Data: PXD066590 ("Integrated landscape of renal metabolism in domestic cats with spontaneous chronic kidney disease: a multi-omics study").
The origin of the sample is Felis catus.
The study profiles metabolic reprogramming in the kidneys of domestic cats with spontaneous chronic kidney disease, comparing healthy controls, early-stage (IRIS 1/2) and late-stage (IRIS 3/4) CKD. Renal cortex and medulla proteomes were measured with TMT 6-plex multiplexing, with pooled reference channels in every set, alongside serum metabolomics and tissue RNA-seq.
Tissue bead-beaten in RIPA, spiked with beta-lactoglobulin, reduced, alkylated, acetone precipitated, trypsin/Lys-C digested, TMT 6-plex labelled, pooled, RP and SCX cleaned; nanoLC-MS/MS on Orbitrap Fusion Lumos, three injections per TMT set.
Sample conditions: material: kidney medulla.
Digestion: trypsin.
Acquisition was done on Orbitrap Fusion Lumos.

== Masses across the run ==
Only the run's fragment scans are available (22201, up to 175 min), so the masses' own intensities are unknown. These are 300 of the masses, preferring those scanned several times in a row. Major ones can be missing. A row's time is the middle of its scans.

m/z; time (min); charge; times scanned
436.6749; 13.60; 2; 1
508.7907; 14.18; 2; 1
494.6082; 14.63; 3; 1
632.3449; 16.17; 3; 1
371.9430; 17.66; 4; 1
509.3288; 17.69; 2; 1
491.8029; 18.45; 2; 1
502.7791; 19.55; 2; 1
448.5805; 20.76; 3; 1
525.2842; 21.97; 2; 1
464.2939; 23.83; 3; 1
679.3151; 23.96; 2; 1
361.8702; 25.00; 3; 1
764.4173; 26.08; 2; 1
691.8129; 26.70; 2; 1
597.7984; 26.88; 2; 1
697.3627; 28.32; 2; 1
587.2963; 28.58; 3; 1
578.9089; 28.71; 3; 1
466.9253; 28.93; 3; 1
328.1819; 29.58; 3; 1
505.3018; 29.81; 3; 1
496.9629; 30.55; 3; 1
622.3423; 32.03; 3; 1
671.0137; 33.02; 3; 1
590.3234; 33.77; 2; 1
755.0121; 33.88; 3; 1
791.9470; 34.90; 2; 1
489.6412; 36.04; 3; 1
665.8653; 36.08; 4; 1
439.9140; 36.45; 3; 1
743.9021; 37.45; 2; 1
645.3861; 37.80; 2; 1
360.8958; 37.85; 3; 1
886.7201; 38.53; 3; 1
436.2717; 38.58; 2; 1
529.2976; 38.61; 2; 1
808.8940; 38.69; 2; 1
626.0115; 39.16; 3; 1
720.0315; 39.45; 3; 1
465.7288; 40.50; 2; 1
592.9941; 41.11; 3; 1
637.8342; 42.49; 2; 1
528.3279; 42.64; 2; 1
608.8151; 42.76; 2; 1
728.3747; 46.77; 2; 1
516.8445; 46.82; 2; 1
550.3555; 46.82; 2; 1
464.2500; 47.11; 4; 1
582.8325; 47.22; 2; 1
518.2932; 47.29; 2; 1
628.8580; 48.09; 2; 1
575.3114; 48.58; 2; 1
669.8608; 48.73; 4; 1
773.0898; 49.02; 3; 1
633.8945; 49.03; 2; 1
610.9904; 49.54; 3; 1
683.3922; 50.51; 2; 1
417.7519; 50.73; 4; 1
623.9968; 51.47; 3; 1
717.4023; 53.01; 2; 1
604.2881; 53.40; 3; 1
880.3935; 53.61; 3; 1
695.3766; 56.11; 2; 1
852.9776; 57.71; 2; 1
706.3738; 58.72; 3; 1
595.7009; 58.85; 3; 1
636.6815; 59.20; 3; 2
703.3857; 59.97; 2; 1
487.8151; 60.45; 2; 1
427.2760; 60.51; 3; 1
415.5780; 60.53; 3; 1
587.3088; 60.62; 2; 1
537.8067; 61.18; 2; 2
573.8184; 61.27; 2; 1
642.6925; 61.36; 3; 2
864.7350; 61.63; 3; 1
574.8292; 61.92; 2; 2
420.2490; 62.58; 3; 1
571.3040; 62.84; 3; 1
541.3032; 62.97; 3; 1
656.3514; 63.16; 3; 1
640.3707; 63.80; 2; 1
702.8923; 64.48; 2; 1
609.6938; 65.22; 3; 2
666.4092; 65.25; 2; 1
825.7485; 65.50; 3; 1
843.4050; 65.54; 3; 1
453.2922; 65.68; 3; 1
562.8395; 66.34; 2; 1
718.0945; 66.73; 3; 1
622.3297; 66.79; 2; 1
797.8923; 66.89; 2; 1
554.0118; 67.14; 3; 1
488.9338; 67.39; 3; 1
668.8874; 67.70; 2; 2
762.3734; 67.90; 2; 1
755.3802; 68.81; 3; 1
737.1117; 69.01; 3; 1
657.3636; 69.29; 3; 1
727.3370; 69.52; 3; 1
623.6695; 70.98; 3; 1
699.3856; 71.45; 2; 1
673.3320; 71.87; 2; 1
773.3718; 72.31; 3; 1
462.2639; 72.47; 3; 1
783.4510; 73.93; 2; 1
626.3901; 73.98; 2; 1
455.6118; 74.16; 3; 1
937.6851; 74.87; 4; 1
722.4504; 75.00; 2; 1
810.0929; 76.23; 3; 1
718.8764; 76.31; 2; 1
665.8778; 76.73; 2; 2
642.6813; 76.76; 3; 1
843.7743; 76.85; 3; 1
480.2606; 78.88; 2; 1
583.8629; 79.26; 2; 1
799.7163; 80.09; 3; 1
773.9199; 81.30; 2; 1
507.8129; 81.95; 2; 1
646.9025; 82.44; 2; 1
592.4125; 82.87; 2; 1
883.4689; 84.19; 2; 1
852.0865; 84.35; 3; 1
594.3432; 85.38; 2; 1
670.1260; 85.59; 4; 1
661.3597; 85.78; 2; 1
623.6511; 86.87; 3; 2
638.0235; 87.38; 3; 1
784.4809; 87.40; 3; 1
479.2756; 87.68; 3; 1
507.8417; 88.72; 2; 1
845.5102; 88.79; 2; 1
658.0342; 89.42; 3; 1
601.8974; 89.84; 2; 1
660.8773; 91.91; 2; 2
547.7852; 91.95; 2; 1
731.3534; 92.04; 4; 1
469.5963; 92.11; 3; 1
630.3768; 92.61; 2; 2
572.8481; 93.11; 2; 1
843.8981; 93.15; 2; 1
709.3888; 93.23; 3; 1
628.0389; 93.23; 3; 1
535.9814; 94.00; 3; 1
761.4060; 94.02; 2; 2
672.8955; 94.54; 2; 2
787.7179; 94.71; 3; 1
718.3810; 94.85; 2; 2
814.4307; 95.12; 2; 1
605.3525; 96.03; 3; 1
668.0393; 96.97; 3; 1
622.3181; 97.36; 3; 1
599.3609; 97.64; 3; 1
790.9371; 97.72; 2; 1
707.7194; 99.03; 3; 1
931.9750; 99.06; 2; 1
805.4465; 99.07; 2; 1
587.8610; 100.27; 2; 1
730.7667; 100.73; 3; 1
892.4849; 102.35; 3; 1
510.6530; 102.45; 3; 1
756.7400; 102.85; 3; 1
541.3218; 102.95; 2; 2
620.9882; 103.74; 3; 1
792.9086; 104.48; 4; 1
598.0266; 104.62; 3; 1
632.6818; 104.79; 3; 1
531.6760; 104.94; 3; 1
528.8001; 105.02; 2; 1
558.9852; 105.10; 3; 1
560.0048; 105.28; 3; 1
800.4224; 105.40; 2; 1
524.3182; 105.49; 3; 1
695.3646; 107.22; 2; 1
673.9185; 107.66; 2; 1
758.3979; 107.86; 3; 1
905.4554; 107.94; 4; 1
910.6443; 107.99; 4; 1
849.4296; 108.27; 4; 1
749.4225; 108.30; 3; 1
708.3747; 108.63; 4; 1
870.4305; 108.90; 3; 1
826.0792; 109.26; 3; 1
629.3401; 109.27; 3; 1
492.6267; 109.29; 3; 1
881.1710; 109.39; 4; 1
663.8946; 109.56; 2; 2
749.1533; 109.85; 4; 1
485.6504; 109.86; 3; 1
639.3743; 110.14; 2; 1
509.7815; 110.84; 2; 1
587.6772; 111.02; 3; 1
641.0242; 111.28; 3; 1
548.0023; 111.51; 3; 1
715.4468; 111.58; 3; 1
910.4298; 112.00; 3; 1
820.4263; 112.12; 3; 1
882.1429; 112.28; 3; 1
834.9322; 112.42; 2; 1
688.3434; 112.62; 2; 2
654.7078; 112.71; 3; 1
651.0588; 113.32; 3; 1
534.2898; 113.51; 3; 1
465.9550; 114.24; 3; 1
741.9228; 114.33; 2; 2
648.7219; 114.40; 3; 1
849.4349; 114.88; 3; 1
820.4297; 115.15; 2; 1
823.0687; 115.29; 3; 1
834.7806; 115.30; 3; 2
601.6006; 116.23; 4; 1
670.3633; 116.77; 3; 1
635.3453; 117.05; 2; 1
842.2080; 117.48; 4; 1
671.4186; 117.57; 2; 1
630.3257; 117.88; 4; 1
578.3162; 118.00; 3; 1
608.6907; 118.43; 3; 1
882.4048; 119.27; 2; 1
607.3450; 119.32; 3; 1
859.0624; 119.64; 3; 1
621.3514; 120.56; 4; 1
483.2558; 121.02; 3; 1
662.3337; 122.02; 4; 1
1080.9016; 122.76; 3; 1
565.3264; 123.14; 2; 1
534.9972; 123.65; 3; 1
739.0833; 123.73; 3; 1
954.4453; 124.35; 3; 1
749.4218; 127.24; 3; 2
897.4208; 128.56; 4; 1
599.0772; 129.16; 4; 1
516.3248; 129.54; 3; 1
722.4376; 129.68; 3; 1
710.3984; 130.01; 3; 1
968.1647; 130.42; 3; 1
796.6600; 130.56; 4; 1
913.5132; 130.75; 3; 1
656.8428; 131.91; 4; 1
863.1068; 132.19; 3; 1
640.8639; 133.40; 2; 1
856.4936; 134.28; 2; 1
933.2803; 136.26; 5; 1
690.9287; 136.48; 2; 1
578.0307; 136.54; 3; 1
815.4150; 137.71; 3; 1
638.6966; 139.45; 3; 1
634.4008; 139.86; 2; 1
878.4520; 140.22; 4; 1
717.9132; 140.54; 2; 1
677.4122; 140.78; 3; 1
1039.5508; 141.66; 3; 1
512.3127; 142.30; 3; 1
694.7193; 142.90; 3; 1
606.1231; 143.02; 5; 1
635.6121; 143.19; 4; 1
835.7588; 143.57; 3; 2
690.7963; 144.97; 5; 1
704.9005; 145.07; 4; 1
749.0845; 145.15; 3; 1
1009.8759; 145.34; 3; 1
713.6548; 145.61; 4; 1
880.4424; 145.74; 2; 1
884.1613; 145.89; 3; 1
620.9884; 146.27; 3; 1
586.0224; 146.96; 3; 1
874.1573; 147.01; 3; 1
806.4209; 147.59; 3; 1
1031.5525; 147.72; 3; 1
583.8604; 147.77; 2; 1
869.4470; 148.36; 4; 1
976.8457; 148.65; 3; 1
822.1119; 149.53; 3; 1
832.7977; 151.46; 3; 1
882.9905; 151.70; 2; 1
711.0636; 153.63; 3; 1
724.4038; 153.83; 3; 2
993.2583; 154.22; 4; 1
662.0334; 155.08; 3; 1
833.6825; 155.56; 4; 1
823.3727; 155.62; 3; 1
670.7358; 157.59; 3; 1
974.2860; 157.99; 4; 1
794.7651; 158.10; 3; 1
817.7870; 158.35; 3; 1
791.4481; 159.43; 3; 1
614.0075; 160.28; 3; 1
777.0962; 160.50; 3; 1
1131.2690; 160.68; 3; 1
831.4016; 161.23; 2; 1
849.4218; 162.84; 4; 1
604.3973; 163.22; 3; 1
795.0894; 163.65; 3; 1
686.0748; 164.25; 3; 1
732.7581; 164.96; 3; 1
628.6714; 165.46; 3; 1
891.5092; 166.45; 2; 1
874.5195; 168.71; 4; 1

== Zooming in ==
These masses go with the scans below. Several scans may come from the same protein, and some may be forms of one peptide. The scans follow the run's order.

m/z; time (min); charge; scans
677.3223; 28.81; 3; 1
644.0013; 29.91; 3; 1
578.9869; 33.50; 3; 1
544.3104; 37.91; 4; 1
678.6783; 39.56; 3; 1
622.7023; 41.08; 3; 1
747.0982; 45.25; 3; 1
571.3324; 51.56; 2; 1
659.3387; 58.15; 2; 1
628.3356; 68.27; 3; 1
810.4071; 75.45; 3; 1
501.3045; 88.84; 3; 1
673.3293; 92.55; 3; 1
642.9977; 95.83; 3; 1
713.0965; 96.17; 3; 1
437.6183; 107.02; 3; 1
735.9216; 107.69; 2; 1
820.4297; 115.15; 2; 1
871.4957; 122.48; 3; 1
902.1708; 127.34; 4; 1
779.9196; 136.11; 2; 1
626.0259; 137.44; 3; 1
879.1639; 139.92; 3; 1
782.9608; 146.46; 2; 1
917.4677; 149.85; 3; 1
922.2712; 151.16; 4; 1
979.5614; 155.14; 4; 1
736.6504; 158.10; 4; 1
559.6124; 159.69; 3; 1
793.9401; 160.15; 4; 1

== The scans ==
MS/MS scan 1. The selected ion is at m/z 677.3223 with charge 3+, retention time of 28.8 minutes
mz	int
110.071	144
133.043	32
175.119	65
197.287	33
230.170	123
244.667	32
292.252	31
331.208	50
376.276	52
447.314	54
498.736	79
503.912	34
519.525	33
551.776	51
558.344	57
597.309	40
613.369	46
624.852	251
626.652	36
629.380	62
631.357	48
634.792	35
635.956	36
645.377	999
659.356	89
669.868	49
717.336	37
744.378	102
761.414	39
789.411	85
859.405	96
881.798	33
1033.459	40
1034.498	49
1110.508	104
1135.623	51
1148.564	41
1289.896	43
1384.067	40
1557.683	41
Interpretation: [TMT6plex]-LSQAC[Carbamidomethyl]MGGHDFHEGVR, 99%
Protein: 3-hydroxyisobutyryl-CoA hydrolase (HIBCH, A0ABI7ZCK7)
Fragment ions: 175.12 (y1), 331.21 (y3), 597.31 (y5), 744.38 (y6), 859.41 (y7), 498.74 (y8++), 1110.51 (y10), 558.34 (b3), 629.38 (b4), 789.41 (b5), 1034.50 (b8), 634.79 (b10-H2O++), 761.41 (a5), 110.07 (imm. H), 133.04 (imm. C(cam)), 230.17 (whole tag)

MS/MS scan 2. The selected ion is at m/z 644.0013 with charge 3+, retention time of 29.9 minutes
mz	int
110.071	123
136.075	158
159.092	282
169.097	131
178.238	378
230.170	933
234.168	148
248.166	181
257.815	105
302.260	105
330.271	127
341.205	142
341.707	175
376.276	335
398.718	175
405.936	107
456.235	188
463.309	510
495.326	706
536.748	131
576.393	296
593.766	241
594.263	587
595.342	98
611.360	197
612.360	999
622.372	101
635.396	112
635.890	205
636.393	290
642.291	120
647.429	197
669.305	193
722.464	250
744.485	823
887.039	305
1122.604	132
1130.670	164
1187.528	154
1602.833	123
Interpretation: K[TMT6plex]HWDDC[Carbamidomethyl]DPALSK[TMT6plex], 70%; else [TMT6plex]-KHWDDC[Carbamidomethyl]DPALSK[TMT6plex], 30%
Localization is not certain.
Protein: Histidine-rich glycoprotein (HRG, A0ABI7ZG80)
Fragment ions for the first candidate: 376.28 (y1), 463.31 (y2), 576.39 (y3), 647.43 (y4), 744.49 (y5), 495.33 (b2), 248.17 (b2++), 341.21 (b3++), 398.72 (b4++), 456.24 (b5++), 593.77 (b7++), 642.29 (b8++), 330.27 (a1), 169.10 (internal PA), 110.07 (imm. H), 159.09 (imm. W), 230.17 (whole tag)

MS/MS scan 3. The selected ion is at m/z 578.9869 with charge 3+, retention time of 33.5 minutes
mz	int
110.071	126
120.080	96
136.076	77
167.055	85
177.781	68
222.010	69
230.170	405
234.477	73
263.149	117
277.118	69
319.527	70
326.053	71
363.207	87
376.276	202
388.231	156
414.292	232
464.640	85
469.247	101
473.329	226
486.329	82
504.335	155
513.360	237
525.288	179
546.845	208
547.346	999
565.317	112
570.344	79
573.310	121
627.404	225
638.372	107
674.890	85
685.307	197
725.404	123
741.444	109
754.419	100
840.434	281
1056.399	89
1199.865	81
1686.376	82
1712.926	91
Interpretation: [TMT6plex]-LAVNNGPN[Deamidated]SLHGGVR, 90%
Protein: Aldose 1-epimerase (GALM, A0ABI7YSR3)
Fragment ions: 388.23 (y4), 525.29 (y5), 263.15 (y5++), 638.37 (y6), 725.40 (y7), 363.21 (y7++), 840.43 (y8), 469.25 (y9++), 414.29 (b2), 513.36 (b3), 627.40 (b4), 741.44 (b5), 573.31 (parent-NH3+++), 110.07 (imm. H), 230.17 (whole tag)

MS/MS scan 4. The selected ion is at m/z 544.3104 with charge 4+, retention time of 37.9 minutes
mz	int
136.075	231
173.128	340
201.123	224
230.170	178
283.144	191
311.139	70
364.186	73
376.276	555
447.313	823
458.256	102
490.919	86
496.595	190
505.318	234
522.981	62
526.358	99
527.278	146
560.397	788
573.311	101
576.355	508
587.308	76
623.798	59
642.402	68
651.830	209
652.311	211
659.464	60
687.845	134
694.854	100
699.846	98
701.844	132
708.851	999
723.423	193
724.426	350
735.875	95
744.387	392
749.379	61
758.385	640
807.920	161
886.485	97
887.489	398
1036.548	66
Interpretation: LGETYK[TMT6plex]DHENVVIAK[TMT6plex], 99%
Protein: Protein disulfide-isomerase (P4HB, A0ABI7YP54)
Fragment ions: 376.28 (y1), 447.31 (y2), 560.40 (y3), 659.46 (y4), 1036.55 (b7), 587.31 (b8++), 651.83 (b9++), 708.85 (b10++), 758.39 (b11++), 807.92 (b12++), 699.85 (b10-H2O++), 749.38 (b11-H2O++), 136.08 (imm. Y), 230.17 (whole tag)

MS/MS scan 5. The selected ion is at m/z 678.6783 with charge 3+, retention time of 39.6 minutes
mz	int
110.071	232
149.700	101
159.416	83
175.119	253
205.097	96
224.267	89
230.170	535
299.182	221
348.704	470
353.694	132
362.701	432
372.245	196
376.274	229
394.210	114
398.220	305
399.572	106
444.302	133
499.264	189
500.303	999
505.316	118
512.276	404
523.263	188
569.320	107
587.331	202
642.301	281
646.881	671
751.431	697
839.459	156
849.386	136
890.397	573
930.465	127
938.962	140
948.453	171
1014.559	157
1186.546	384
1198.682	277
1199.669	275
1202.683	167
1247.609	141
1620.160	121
Interpretation: [TMT6plex]-AAQPPGPPAQPC[Carbamidomethyl]QLC[Carbamidomethyl]GR, 90%
Protein: C2H2-type domain-containing protein (ZNF428, A0ABI7YXN3)
Fragment ions: 175.12 (y1), 890.40 (y7), 1186.55 (y10), 642.30 (y11++), 372.25 (b2), 500.30 (b3), 751.43 (b6), 394.21 (internal AQPP), 230.17 (whole tag)

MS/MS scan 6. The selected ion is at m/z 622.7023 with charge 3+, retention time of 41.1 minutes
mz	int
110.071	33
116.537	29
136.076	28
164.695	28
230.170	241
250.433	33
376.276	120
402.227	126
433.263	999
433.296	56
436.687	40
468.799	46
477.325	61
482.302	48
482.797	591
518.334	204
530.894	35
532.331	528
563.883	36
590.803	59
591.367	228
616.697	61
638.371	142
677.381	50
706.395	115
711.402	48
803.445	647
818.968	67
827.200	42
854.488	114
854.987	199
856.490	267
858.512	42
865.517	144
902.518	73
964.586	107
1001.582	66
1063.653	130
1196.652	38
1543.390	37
Interpretation: [TMT6plex]-YK[TMT6plex]DVVPDNTK[TMT6plex], 99%
Protein: RNA transcription, translation and transport factor protein (RTRAF, A0ABI7WF16)
Fragment ions: 376.28 (y1), 477.33 (y2), 591.37 (y3), 706.40 (y4), 803.45 (y5), 402.23 (y5++), 902.52 (y6), 1001.58 (y7), 865.52 (b3), 433.26 (b3++), 964.59 (b4), 482.80 (b4++), 1063.65 (b5), 532.33 (b5++), 638.37 (b7++), 616.70 (parent-H2O+++), 136.08 (imm. Y), 230.17 (whole tag)

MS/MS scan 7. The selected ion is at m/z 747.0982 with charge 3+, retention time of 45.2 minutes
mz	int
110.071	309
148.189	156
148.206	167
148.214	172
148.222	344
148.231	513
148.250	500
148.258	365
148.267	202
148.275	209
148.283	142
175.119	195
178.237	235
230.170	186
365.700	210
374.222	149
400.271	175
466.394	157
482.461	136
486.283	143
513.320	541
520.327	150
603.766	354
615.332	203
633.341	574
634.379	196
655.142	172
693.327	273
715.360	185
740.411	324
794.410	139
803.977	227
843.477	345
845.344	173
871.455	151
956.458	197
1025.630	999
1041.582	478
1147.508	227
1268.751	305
Interpretation: [TMT6plex]-GSASTPIQGSVPEGK[TMT6plex]PLR, 90%
Protein: Arf-GAP domain-containing protein (AGFG2, A0ABI7W8T7)
Fragment ions: 175.12 (y1), 400.27 (y5++), 1025.63 (y7), 513.32 (y7++), 1268.75 (y10), 803.98 (y13++), 374.22 (b2), 633.34 (b5), 843.48 (b7), 615.33 (b5-H2O), 230.17 (whole tag)

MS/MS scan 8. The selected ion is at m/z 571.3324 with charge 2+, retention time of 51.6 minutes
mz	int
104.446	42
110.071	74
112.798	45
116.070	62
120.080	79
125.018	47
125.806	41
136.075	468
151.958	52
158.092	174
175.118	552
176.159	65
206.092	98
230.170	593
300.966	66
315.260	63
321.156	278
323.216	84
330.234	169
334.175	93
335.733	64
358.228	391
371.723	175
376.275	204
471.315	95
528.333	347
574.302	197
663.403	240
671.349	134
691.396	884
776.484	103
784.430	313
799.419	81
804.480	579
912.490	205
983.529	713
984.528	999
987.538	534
Interpretation: [TMT6plex]-QIGYIYR, 98%
Protein: Histidine-rich glycoprotein (HRG, A0ABI7ZG80)
Fragment ions: 175.12 (y1), 671.35 (y5), 784.43 (y6), 358.23 (b1), 471.32 (b2), 528.33 (b3), 691.40 (b4), 804.48 (b5), 158.09 (y1-NH3), 321.16 (y2-NH3), 330.23 (a1), 663.40 (a4), 776.48 (a5), 334.18 (internal IGY), 136.08 (imm. Y), 230.17 (whole tag)

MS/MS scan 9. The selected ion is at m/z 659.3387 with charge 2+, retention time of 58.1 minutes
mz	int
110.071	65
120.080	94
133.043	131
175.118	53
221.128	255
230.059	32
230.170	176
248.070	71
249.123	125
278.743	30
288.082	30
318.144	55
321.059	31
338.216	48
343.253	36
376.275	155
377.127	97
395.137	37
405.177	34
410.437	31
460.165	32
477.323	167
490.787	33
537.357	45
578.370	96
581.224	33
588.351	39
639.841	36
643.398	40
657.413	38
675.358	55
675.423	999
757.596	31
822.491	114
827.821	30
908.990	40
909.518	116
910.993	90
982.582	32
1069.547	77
Interpretation: unknown

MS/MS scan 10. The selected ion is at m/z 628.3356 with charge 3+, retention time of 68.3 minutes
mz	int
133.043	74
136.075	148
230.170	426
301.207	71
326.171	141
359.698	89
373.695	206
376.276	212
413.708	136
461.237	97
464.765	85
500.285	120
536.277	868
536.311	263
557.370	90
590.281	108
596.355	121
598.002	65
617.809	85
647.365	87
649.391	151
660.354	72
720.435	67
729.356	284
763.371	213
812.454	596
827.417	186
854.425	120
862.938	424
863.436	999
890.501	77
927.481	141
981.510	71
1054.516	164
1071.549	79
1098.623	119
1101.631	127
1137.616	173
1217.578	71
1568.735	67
Interpretation: [TMT6plex]-AC[Carbamidomethyl]ERPLDYIC[Carbamidomethyl]K[TMT6plex], 99%
Protein: Mannose receptor C-type 1 (MRC1, A0ABI7XE34)
Fragment ions: 376.28 (y1), 536.31 (y2), 649.39 (y3), 812.45 (y4), 927.48 (y5), 1137.62 (y7), 647.37 (y8++), 301.21 (b1), 461.24 (b2), 590.28 (b3), 373.70 (b4++), 1071.55 (b7), 536.28 (b7++), 617.81 (b8++), 729.36 (b4-NH3), 413.71 (b5-NH3++), 1054.52 (b7-NH3), 1217.58 (b8-NH3), 326.17 (internal PLD), 133.04 (imm. C(cam)), 136.08 (imm. Y), 230.17 (whole tag)

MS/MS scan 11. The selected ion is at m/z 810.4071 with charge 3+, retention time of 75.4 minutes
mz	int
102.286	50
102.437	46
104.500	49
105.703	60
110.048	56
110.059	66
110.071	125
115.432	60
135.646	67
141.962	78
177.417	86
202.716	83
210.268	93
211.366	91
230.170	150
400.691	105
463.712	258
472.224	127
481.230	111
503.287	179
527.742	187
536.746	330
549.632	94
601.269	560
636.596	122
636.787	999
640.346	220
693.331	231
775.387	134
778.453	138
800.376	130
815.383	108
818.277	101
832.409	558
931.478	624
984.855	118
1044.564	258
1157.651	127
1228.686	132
Interpretation: [TMT6plex]-AMAHC[Carbamidomethyl]GSQEALIVGGVGC[Carbamidomethyl]NLR, 99%
Protein: N(6)-L-threonylcarbamoyladenine synthase (OSGEP, A0ABI7XE95)
Fragment ions: 775.39 (y7), 832.41 (y8), 931.48 (y9), 1044.56 (y10), 1157.65 (y11), 1228.69 (y12), 503.29 (b3), 640.35 (b4), 800.38 (b5), 400.69 (b5++), 536.75 (b8++), 601.27 (b9++), 636.79 (b10++), 693.33 (b11++), 815.38 (y8-NH3), 463.71 (b7-H2O++), 527.74 (b8-H2O++), 110.07 (imm. H), 230.17 (whole tag)

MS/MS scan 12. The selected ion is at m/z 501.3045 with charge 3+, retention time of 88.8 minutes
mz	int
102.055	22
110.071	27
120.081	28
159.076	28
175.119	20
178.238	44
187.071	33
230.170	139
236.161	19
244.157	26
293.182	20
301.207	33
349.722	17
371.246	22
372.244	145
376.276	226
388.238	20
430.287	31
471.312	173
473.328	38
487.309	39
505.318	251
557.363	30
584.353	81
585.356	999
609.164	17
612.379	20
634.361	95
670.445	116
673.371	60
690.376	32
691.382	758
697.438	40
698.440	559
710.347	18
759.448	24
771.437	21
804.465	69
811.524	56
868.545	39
Interpretation: [TMT6plex]-AAVNLLGEEK[TMT6plex], 99%
Protein: Receptor expression-enhancing protein (REEP5, A0ABI7Z3W8)
Fragment ions: 376.28 (y1), 505.32 (y2), 634.36 (y3), 691.38 (y4), 804.47 (y5), 301.21 (b1), 372.24 (b2), 471.31 (b3), 585.36 (b4), 698.44 (b5), 811.52 (b6), 868.55 (b7), 487.31 (y2-H2O), 244.16 (y2-H2O++), 673.37 (y4-H2O), 557.36 (a4), 670.45 (a5), 159.08 (internal GE-CO), 187.07 (internal GE), 102.06 (imm. E), 230.17 (whole tag)

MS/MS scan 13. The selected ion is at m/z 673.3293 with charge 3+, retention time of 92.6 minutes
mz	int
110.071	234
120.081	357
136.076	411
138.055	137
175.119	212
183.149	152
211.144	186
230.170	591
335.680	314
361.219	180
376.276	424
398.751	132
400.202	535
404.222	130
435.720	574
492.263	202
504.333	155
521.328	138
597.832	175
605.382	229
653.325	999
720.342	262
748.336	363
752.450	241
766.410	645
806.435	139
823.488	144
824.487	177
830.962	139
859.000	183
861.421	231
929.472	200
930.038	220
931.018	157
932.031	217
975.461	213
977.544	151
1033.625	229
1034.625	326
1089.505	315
Interpretation: NNRESFLNNYIYEVSR, 99%
Protein: Albumin domain-containing protein (AFM, A0ABI7XHI1)
Fragment ions: 175.12 (y1), 361.22 (y3), 653.33 (y5), 766.41 (y6), 929.47 (y7), 748.34 (b6), 861.42 (b7), 975.46 (b8), 1089.51 (b9), 720.34 (a6), 120.08 (imm. F), 136.08 (imm. Y)

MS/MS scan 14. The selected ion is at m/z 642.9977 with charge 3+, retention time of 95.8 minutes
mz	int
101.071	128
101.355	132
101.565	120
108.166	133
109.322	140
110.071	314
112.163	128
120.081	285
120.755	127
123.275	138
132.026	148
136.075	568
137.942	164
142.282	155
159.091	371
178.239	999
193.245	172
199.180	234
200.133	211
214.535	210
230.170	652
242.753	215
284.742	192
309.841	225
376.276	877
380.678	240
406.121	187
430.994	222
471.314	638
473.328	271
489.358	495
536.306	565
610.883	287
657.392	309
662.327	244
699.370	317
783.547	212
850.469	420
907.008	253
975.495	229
Interpretation: [TMT6plex]-LQWQEAENYC[Carbamidomethyl]K[TMT6plex], 98%
Protein: Mannose receptor C-type 1 (MRC1, A0ABI7XE34)
Fragment ions: 376.28 (y1), 536.31 (y2), 699.37 (y3), 471.31 (b2), 657.39 (b3), 101.07 (imm. Q), 136.08 (imm. Y), 159.09 (imm. W), 230.17 (whole tag)

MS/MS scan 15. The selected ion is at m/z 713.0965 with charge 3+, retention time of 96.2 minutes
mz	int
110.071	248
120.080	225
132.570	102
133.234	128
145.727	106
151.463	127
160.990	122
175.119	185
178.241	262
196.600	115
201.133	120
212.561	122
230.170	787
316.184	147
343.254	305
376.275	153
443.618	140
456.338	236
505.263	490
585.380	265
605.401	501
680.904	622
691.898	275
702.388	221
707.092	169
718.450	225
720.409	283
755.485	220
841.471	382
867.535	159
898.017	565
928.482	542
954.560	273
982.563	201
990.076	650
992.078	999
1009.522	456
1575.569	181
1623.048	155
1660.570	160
Interpretation: [TMT6plex]-LLELGPK[TMT6plex]PEVAQQTR, 99%
Protein: Coatomer subunit alpha (COPA, A0ABI7WVH3)
Fragment ions: 175.12 (y1), 702.39 (y6), 928.48 (y8), 691.90 (y10++), 720.41 (y11++), 841.47 (y13++), 898.02 (y14++), 343.25 (b1), 456.34 (b2), 585.38 (b3), 755.49 (b5), 605.40 (b7++), 718.45 (b9++), 867.54 (b12++), 707.09 (parent-H2O+++), 230.17 (whole tag)

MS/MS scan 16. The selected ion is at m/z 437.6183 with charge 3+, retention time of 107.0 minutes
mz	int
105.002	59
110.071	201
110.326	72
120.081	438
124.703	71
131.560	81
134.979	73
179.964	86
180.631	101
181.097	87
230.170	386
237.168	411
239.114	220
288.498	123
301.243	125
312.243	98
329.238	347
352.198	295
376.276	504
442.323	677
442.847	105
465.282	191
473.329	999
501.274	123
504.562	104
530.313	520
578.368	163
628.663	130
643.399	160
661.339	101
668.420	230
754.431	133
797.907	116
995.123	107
Interpretation: THILLFLPK[TMT6plex], 99%
Protein: Protein disulfide-isomerase (P4HB, A0ABI7YP54)
Fragment ions: 376.28 (y1), 473.33 (y2), 237.17 (y2++), 239.11 (b2), 352.20 (b3), 465.28 (b4), 578.37 (b5), 110.07 (imm. H), 120.08 (imm. F), 230.17 (whole tag)

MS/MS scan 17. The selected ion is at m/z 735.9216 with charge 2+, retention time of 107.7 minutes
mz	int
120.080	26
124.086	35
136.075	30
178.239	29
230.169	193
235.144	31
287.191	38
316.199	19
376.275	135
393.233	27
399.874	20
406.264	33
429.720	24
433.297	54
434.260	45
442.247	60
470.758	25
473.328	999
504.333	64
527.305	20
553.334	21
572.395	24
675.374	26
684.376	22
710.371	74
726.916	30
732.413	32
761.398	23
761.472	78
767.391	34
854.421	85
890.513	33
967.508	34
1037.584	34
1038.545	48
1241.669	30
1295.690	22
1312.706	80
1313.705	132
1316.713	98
Interpretation: [TMT6plex]-GFFEGSIAGK[TMT6plex], 99%
Protein: Coatomer subunit alpha (COPA, A0ABI7WVH3)
Fragment ions: 376.28 (y1), 433.30 (y2), 504.33 (y3), 761.47 (y6), 890.51 (y7), 1037.58 (y8), 287.19 (b1), 434.26 (b2), 710.37 (b4), 767.39 (b5), 854.42 (b6), 967.51 (b7), 1038.55 (b8), 406.26 (a2), 553.33 (a3), 726.92 (parent-H2O++), 120.08 (imm. F), 230.17 (whole tag)

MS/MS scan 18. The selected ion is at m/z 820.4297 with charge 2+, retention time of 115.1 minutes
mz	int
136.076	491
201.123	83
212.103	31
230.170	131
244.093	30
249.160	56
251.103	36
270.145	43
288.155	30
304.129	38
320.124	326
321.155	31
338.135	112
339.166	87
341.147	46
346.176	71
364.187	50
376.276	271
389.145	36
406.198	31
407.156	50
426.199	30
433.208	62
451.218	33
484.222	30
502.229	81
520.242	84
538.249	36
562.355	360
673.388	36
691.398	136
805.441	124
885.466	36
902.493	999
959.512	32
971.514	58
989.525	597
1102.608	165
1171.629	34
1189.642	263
Interpretation: none found

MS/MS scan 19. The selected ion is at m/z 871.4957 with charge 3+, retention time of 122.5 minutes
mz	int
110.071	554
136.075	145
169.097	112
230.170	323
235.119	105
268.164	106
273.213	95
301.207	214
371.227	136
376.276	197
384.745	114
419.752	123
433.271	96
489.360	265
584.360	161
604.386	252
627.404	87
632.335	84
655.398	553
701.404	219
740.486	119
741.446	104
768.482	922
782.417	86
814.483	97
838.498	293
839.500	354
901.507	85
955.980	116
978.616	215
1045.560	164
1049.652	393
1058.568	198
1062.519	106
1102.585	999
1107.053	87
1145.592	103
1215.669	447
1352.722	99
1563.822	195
Interpretation: [TMT6plex]-APVSALPLAPNHLGGSAVVLGAESR, 99%
Protein: t-SNARE coiled-coil homology domain-containing protein (STX5, A0ABI8A902)
Fragment ions: 632.34 (y6), 901.51 (y9), 1045.56 (y11), 1102.59 (y12), 1215.67 (y13), 1352.72 (y14), 1563.82 (y16), 782.42 (y16++), 1058.57 (y22++), 301.21 (b1), 584.36 (b4), 655.40 (b5), 768.48 (b6), 978.62 (b8), 1049.65 (b9), 273.21 (a1), 627.40 (a5), 740.49 (a6), 169.10 (internal AP), 371.23 (internal VSAL), 110.07 (imm. H), 230.17 (whole tag)

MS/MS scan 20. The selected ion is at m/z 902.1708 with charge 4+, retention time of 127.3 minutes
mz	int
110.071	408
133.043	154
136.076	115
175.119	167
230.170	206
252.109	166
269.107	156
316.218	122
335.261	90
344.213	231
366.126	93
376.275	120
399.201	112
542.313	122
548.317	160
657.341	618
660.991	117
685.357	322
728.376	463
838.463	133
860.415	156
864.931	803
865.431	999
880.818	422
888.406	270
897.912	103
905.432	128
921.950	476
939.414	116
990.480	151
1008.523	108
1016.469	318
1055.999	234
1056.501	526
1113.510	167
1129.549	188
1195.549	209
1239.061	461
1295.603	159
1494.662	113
Interpretation: [TMT6plex]-NPTDAC[Carbamidomethyl]QLSYDMHNPFDIC[Carbamidomethyl]AASYRPIYR picked at isotope +1, 99%
Protein: Coatomer subunit alpha (COPA, A0ABI7WVH3)
Fragment ions: 175.12 (y1), 548.32 (y4), 685.36 (y11++), 864.93 (y14++), 921.95 (y15++), 990.48 (y16++), 1056.00 (y17++), 1113.51 (y18++), 344.21 (b1), 542.31 (b3), 657.34 (b4), 728.38 (b5), 888.41 (b6), 1016.47 (b7), 1129.55 (b8), 1494.66 (b11), 1008.52 (y8-NH3), 316.22 (a1), 860.42 (a6), 252.11 (internal HN), 269.11 (internal MH), 366.13 (internal SYD), 110.07 (imm. H), 133.04 (imm. C(cam)), 136.08 (imm. Y), 230.17 (whole tag), 865.43 (y14++ 13C), 1056.50 (y17++ 13C)

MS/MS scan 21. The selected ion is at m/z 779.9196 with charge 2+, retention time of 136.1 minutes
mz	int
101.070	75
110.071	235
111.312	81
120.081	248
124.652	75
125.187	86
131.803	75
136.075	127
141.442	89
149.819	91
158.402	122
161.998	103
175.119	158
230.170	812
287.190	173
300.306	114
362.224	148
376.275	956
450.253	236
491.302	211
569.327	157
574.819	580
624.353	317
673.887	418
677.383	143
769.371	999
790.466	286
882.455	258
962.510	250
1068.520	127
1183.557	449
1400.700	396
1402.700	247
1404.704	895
Interpretation: [TMT6plex]-GYFGDIWDK[TMT6plex], 99%
Protein: fatty acid amide hydrolase (FAAH, A0ABI8A8D0)
Fragment ions: 376.28 (y1), 491.30 (y2), 677.38 (y3), 790.47 (y4), 962.51 (y6), 287.19 (b1), 450.25 (b2), 769.37 (b5), 882.46 (b6), 1068.52 (b7), 1183.56 (b8), 569.33 (a3), 120.08 (imm. F), 136.08 (imm. Y), 230.17 (whole tag)

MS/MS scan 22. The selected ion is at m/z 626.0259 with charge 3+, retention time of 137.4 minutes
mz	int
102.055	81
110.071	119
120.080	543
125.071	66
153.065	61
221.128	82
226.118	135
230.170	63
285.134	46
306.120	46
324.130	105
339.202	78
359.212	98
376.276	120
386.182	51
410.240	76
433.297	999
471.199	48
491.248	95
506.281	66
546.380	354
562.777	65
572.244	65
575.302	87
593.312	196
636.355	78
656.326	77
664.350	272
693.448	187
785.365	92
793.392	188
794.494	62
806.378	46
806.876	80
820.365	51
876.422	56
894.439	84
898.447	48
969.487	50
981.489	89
Interpretation: IAPQLSTEELTFLGK[TMT6plex], 99%
Protein: Albumin domain-containing protein (AFM, A0ABI7XHI1)
Fragment ions: 376.28 (y1), 433.30 (y2), 546.38 (y3), 693.45 (y4), 794.49 (y5), 410.24 (b4), 969.49 (b9), 226.12 (internal PQ), 339.20 (internal PQL), 491.25 (internal ELTF), 656.33 (internal PQLSTE), 102.06 (imm. E), 120.08 (imm. F), 230.17 (whole tag)

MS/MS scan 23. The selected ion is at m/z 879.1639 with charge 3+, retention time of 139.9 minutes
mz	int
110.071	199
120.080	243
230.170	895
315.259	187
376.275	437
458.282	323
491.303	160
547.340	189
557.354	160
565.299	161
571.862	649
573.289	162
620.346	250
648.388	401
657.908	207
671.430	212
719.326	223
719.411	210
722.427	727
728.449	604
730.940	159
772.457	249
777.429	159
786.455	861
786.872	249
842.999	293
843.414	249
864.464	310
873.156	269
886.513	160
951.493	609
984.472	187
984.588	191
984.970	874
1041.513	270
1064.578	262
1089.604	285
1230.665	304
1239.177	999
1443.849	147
Interpretation: [TMT6plex]-IDVLK[TMT6plex]DTAEQISSETGNK[TMT6plex], 99%
Protein: 2,4-dienoyl-CoA reductase 1 (NADK, A0ABI7YMC4)
Fragment ions: 376.28 (y1), 547.34 (y3), 648.39 (y4), 777.43 (y5), 864.46 (y6), 951.49 (y7), 1064.58 (y8), 1089.60 (y16++), 458.28 (b2), 557.35 (b3), 571.86 (b6++), 657.91 (b8++), 1443.85 (b9), 722.43 (b9++), 786.46 (b10++), 843.00 (b11++), 886.51 (b12++), 315.26 (a1), 873.16 (parent-H2O+++), 230.17 (whole tag)

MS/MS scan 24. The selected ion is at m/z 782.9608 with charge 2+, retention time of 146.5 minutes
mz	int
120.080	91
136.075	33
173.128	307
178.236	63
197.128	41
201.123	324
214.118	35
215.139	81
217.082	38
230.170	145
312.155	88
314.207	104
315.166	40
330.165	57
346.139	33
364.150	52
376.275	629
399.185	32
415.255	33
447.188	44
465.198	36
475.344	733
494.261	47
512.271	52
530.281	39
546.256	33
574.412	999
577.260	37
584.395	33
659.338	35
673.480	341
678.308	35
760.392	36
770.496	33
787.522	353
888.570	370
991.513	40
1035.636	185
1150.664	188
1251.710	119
Interpretation: SLLTDFTNVVVK[TMT6plex], 99%
Protein: Albumin domain-containing protein (AFM, A0ABI7XHI1)
Fragment ions: 376.28 (y1), 475.34 (y2), 574.41 (y3), 673.48 (y4), 787.52 (y5), 888.57 (y6), 1035.64 (y7), 1150.66 (y8), 1251.71 (y9), 201.12 (b2), 314.21 (b3), 415.26 (b4), 530.28 (b5), 991.51 (b9), 770.50 (y5-NH3), 512.27 (b5-H2O), 659.34 (b6-H2O), 760.39 (b7-H2O), 173.13 (a2), 197.13 (internal LT-H2O), 214.12 (internal NV), 215.14 (internal LT), 217.08 (internal TD), 312.16 (internal LTD-H2O), 315.17 (internal TNV), 330.17 (internal LTD), 346.14 (internal TDF-H2O), 364.15 (internal TDF), 465.20 (internal TDFT), 120.08 (imm. F), 230.17 (whole tag)

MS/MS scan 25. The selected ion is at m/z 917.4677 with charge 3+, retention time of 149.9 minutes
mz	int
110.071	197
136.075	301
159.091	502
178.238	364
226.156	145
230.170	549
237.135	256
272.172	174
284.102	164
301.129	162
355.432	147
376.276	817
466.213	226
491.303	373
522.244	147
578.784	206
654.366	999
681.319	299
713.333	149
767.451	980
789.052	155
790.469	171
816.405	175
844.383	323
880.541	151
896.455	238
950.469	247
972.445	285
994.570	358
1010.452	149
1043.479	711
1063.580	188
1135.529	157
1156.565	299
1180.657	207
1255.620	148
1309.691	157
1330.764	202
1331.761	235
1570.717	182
Interpretation: VHTVEDYQAIVDAEWNILYDK[TMT6plex], 99%
Protein: T-complex protein 1 subunit eta (CCT7, A0ABI7X8I1)
Fragment ions: 376.28 (y1), 491.30 (y2), 654.37 (y3), 767.45 (y4), 880.54 (y5), 994.57 (y6), 1180.66 (y7), 1309.69 (y8), 237.14 (b2), 681.32 (b6), 844.38 (b7), 972.45 (b8), 1043.48 (b9), 522.24 (b9++), 1156.57 (b10), 578.78 (b10++), 1255.62 (b11), 301.13 (internal WN), 110.07 (imm. H), 136.08 (imm. Y), 159.09 (imm. W), 230.17 (whole tag)

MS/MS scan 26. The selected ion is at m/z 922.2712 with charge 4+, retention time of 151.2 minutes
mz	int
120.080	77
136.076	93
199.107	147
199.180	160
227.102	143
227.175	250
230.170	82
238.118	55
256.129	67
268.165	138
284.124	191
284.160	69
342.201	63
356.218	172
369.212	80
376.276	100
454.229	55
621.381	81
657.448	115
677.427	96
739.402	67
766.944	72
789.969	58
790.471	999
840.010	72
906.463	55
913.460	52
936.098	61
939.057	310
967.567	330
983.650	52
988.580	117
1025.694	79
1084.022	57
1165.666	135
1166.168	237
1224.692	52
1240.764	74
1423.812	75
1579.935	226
Interpretation: LLEVPAVLTEQYPEGLGPTVPELGAEGLRPLAK[TMT6plex], 90%
Protein: Isochorismatase domain containing 2 (A0ABI7ZZQ1)
Fragment ions: 376.28 (y1), 657.45 (y4), 983.65 (y7), 1240.76 (y10), 677.43 (y11++), 1579.94 (y13), 790.47 (y13++), 840.01 (y14++), 939.06 (y16++), 967.57 (y17++), 1165.67 (y21++), 227.18 (b2), 356.22 (b3), 199.18 (a2), 199.11 (internal PT), 227.10 (internal PE), 238.12 (internal GPT-H2O), 256.13 (internal GPT), 268.17 (internal VPA), 284.12 (internal PEG), 342.20 (internal LEV), 369.21 (internal LGPT), 454.23 (internal PEGLG), 136.08 (imm. Y), 230.17 (whole tag), 1166.17 (y21++ 13C)

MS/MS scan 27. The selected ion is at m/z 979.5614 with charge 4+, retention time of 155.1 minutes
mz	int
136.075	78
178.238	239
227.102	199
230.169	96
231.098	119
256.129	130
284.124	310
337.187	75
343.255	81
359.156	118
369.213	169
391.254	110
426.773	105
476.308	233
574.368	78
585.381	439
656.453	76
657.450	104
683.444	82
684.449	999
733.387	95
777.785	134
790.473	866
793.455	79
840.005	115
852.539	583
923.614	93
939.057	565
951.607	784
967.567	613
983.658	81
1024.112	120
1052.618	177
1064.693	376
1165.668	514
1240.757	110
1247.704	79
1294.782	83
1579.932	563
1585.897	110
Compared with scan 26, the neutral mass is about 229.16 Da heavier. The peaks in common include that scan's y7, y10, y13, y13++, y14++, y16++, y17++ and y21++. Moved by the same mass: scan 26's b3 to 585.38.
Interpretation: [TMT6plex]-LLEVPAVLTEQYPEGLGPTVPELGAEGLRPLAK[TMT6plex], 99%
Protein: Isochorismatase domain containing 2 (A0ABI7ZZQ1)
Fragment ions: 657.45 (y4), 983.66 (y7), 1240.76 (y10), 1579.93 (y13), 790.47 (y13++), 840.01 (y14++), 939.06 (y16++), 967.57 (y17++), 1024.11 (y18++), 1052.62 (y19++), 1165.67 (y21++), 343.26 (b1), 585.38 (b3), 684.45 (b4), 852.54 (b6), 951.61 (b7), 1064.69 (b8), 1294.78 (b10), 1585.90 (b12), 656.45 (a4), 923.61 (a7), 227.10 (internal PE), 231.10 (internal TE), 256.13 (internal GPT), 284.12 (internal PEG), 359.16 (internal TEQ), 369.21 (internal LGPT), 136.08 (imm. Y), 230.17 (whole tag)

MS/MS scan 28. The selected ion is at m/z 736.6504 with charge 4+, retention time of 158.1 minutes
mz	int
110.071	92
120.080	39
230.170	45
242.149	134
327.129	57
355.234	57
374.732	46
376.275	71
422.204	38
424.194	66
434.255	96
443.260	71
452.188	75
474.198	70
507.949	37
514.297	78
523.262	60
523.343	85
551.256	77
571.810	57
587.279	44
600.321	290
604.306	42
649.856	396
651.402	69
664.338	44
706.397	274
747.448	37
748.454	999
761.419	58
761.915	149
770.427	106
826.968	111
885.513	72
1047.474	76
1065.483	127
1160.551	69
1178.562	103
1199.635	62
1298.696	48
Interpretation: QSGAFLSTSEGLILQLVGDAAHPQFK[TMT6plex], 99%
Protein: Isochorismatase domain containing 2 (A0ABI7ZZQ1)
Fragment ions: 376.28 (y1), 523.34 (y2), 651.40 (y3), 748.45 (y4), 374.73 (y4++), 885.51 (y5), 443.26 (y5++), 514.30 (y7++), 571.81 (y8++), 1199.64 (y9), 600.32 (y9++), 1298.70 (y10), 649.86 (y10++), 706.40 (y11++), 770.43 (y12++), 826.97 (y13++), 604.31 (b6), 1065.48 (b11), 1178.56 (b12), 761.42 (y12-H2O++), 761.92 (y12-NH3++), 327.13 (b4-NH3), 474.20 (b5-NH3), 587.28 (b6-NH3), 1047.47 (b11-H2O), 1160.55 (b12-H2O), 242.15 (internal LQ), 355.23 (internal ILQ), 110.07 (imm. H), 120.08 (imm. F), 230.17 (whole tag)

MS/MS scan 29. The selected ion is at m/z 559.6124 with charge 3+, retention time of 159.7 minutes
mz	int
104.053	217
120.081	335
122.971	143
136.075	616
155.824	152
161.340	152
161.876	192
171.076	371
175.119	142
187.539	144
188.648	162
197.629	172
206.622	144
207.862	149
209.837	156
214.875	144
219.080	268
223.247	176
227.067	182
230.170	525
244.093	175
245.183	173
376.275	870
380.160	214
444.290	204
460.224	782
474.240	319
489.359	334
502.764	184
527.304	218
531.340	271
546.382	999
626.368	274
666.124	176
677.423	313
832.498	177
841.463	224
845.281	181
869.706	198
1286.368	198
Interpretation: unidentified

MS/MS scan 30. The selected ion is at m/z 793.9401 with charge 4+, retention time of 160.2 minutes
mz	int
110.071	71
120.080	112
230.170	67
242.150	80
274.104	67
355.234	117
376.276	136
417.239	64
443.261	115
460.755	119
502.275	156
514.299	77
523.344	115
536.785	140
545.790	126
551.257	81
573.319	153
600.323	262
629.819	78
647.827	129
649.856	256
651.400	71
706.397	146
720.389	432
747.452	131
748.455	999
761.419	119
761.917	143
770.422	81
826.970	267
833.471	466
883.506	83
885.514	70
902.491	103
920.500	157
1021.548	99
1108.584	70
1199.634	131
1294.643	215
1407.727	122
Against scan 28, this peptide measures about 229.16 Da heavier. Recurring here: that scan's y5++, y7++, y9, y9++, y10++, y11++, y12++ and y13++. Moved by the same mass: that scan's b6 to 833.47, b11 to 1294.64, b12 to 1407.73.
Interpretation: [TMT6plex]-QSGAFLSTSEGLILQLVGDAAHPQFK[TMT6plex], 99%
Protein: Isochorismatase domain containing 2 (A0ABI7ZZQ1)
Fragment ions: 376.28 (y1), 523.34 (y2), 651.40 (y3), 748.46 (y4), 885.51 (y5), 443.26 (y5++), 514.30 (y7++), 1199.63 (y9), 600.32 (y9++), 649.86 (y10++), 706.40 (y11++), 770.42 (y12++), 826.97 (y13++), 883.51 (y14++), 573.32 (b4), 720.39 (b5), 833.47 (b6), 920.50 (b7), 1021.55 (b8), 1108.58 (b9), 1294.64 (b11), 1407.73 (b12), 761.42 (y12-H2O++), 761.92 (y12-NH3++), 902.49 (b7-H2O), 242.15 (internal LQ), 274.10 (internal SEG), 355.23 (internal ILQ), 110.07 (imm. H), 120.08 (imm. F), 230.17 (whole tag)

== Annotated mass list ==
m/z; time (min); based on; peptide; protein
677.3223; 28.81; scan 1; [TMT6plex]-LSQAC[Carbamidomethyl]MGGHDFHEGVR; HIBCH
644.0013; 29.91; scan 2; K[TMT6plex]HWDDC[Carbamidomethyl]DPALSK[TMT6plex] (site uncertain); HRG
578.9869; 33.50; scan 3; [TMT6plex]-LAVNNGPN[Deamidated]SLHGGVR; GALM
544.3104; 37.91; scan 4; LGETYK[TMT6plex]DHENVVIAK[TMT6plex]; P4HB
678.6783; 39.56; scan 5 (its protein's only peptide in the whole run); [TMT6plex]-AAQPPGPPAQPC[Carbamidomethyl]QLC[Carbamidomethyl]GR; ZNF428 (rests on one peptide)
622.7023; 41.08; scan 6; [TMT6plex]-YK[TMT6plex]DVVPDNTK[TMT6plex]; RTRAF
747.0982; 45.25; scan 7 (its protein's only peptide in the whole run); [TMT6plex]-GSASTPIQGSVPEGK[TMT6plex]PLR; AGFG2 (rests on one peptide)
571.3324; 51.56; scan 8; [TMT6plex]-QIGYIYR; HRG
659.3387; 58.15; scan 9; unlabelled; -
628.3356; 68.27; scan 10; [TMT6plex]-AC[Carbamidomethyl]ERPLDYIC[Carbamidomethyl]K[TMT6plex]; MRC1
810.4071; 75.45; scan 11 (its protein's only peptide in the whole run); [TMT6plex]-AMAHC[Carbamidomethyl]GSQEALIVGGVGC[Carbamidomethyl]NLR; OSGEP (rests on one peptide)
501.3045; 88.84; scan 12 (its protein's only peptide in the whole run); [TMT6plex]-AAVNLLGEEK[TMT6plex]; REEP5 (rests on one peptide)
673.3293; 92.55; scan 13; NNRESFLNNYIYEVSR; AFM
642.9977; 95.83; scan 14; [TMT6plex]-LQWQEAENYC[Carbamidomethyl]K[TMT6plex]; MRC1
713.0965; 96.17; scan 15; [TMT6plex]-LLELGPK[TMT6plex]PEVAQQTR; COPA
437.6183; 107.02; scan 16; THILLFLPK[TMT6plex]; P4HB
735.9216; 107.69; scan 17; [TMT6plex]-GFFEGSIAGK[TMT6plex]; COPA
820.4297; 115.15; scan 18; unlabelled; -
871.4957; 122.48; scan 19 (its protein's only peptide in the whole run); [TMT6plex]-APVSALPLAPNHLGGSAVVLGAESR; STX5 (rests on one peptide)
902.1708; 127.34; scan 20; [TMT6plex]-NPTDAC[Carbamidomethyl]QLSYDMHNPFDIC[Carbamidomethyl]AASYRPIYR picked at isotope +1; COPA
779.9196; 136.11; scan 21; [TMT6plex]-GYFGDIWDK[TMT6plex]; FAAH
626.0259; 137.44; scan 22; IAPQLSTEELTFLGK[TMT6plex]; AFM
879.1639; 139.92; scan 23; [TMT6plex]-IDVLK[TMT6plex]DTAEQISSETGNK[TMT6plex]; NADK
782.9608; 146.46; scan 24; SLLTDFTNVVVK[TMT6plex]; AFM
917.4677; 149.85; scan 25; VHTVEDYQAIVDAEWNILYDK[TMT6plex]; CCT7
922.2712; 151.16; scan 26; LLEVPAVLTEQYPEGLGPTVPELGAEGLRPLAK[TMT6plex]; Isochorismatase domain containing 2 (A0ABI7ZZQ1)
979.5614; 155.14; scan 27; [TMT6plex]-LLEVPAVLTEQYPEGLGPTVPELGAEGLRPLAK[TMT6plex]; Isochorismatase domain containing 2 (A0ABI7ZZQ1)
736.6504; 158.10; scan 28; QSGAFLSTSEGLILQLVGDAAHPQFK[TMT6plex]; Isochorismatase domain containing 2 (A0ABI7ZZQ1)
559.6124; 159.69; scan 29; unlabelled; -
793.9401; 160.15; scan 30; [TMT6plex]-QSGAFLSTSEGLILQLVGDAAHPQFK[TMT6plex]; Isochorismatase domain containing 2 (A0ABI7ZZQ1)

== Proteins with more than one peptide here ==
- Scans 2 and 8: 2 peptides of Histidine-rich glycoprotein (HRG, A0ABI7ZG80). These scans cover residues 101-112 and 489-495 of its 571 residues.
- Scans 4 and 16: 2 peptides of Protein disulfide-isomerase (P4HB, A0ABI7YP54). These scans cover residues 257-265 and 412-426 of its 510 residues.
- Scans 10 and 14: 2 peptides of Mannose receptor C-type 1 (MRC1, A0ABI7XE34). These scans cover residues 477-487 and 1113-1123 of its 1455 residues.
- Scans 13, 22 and 24: 3 peptides of Albumin domain-containing protein (AFM, A0ABI7XHI1). These scans cover residues 153-168, 438-452 and 568-579 of its 601 residues.
- Scans 15, 17 and 20: 3 peptides of Coatomer subunit alpha (COPA, A0ABI7WVH3). These scans cover residues 825-834, 1137-1151 and 1160-1187 of its 1233 residues.
- Scans 26, 27, 28 and 30: 2 peptides of Isochorismatase domain containing 2 (A0ABI7ZZQ1). These scans cover residues 49-81 and 152-177 of its 441 residues.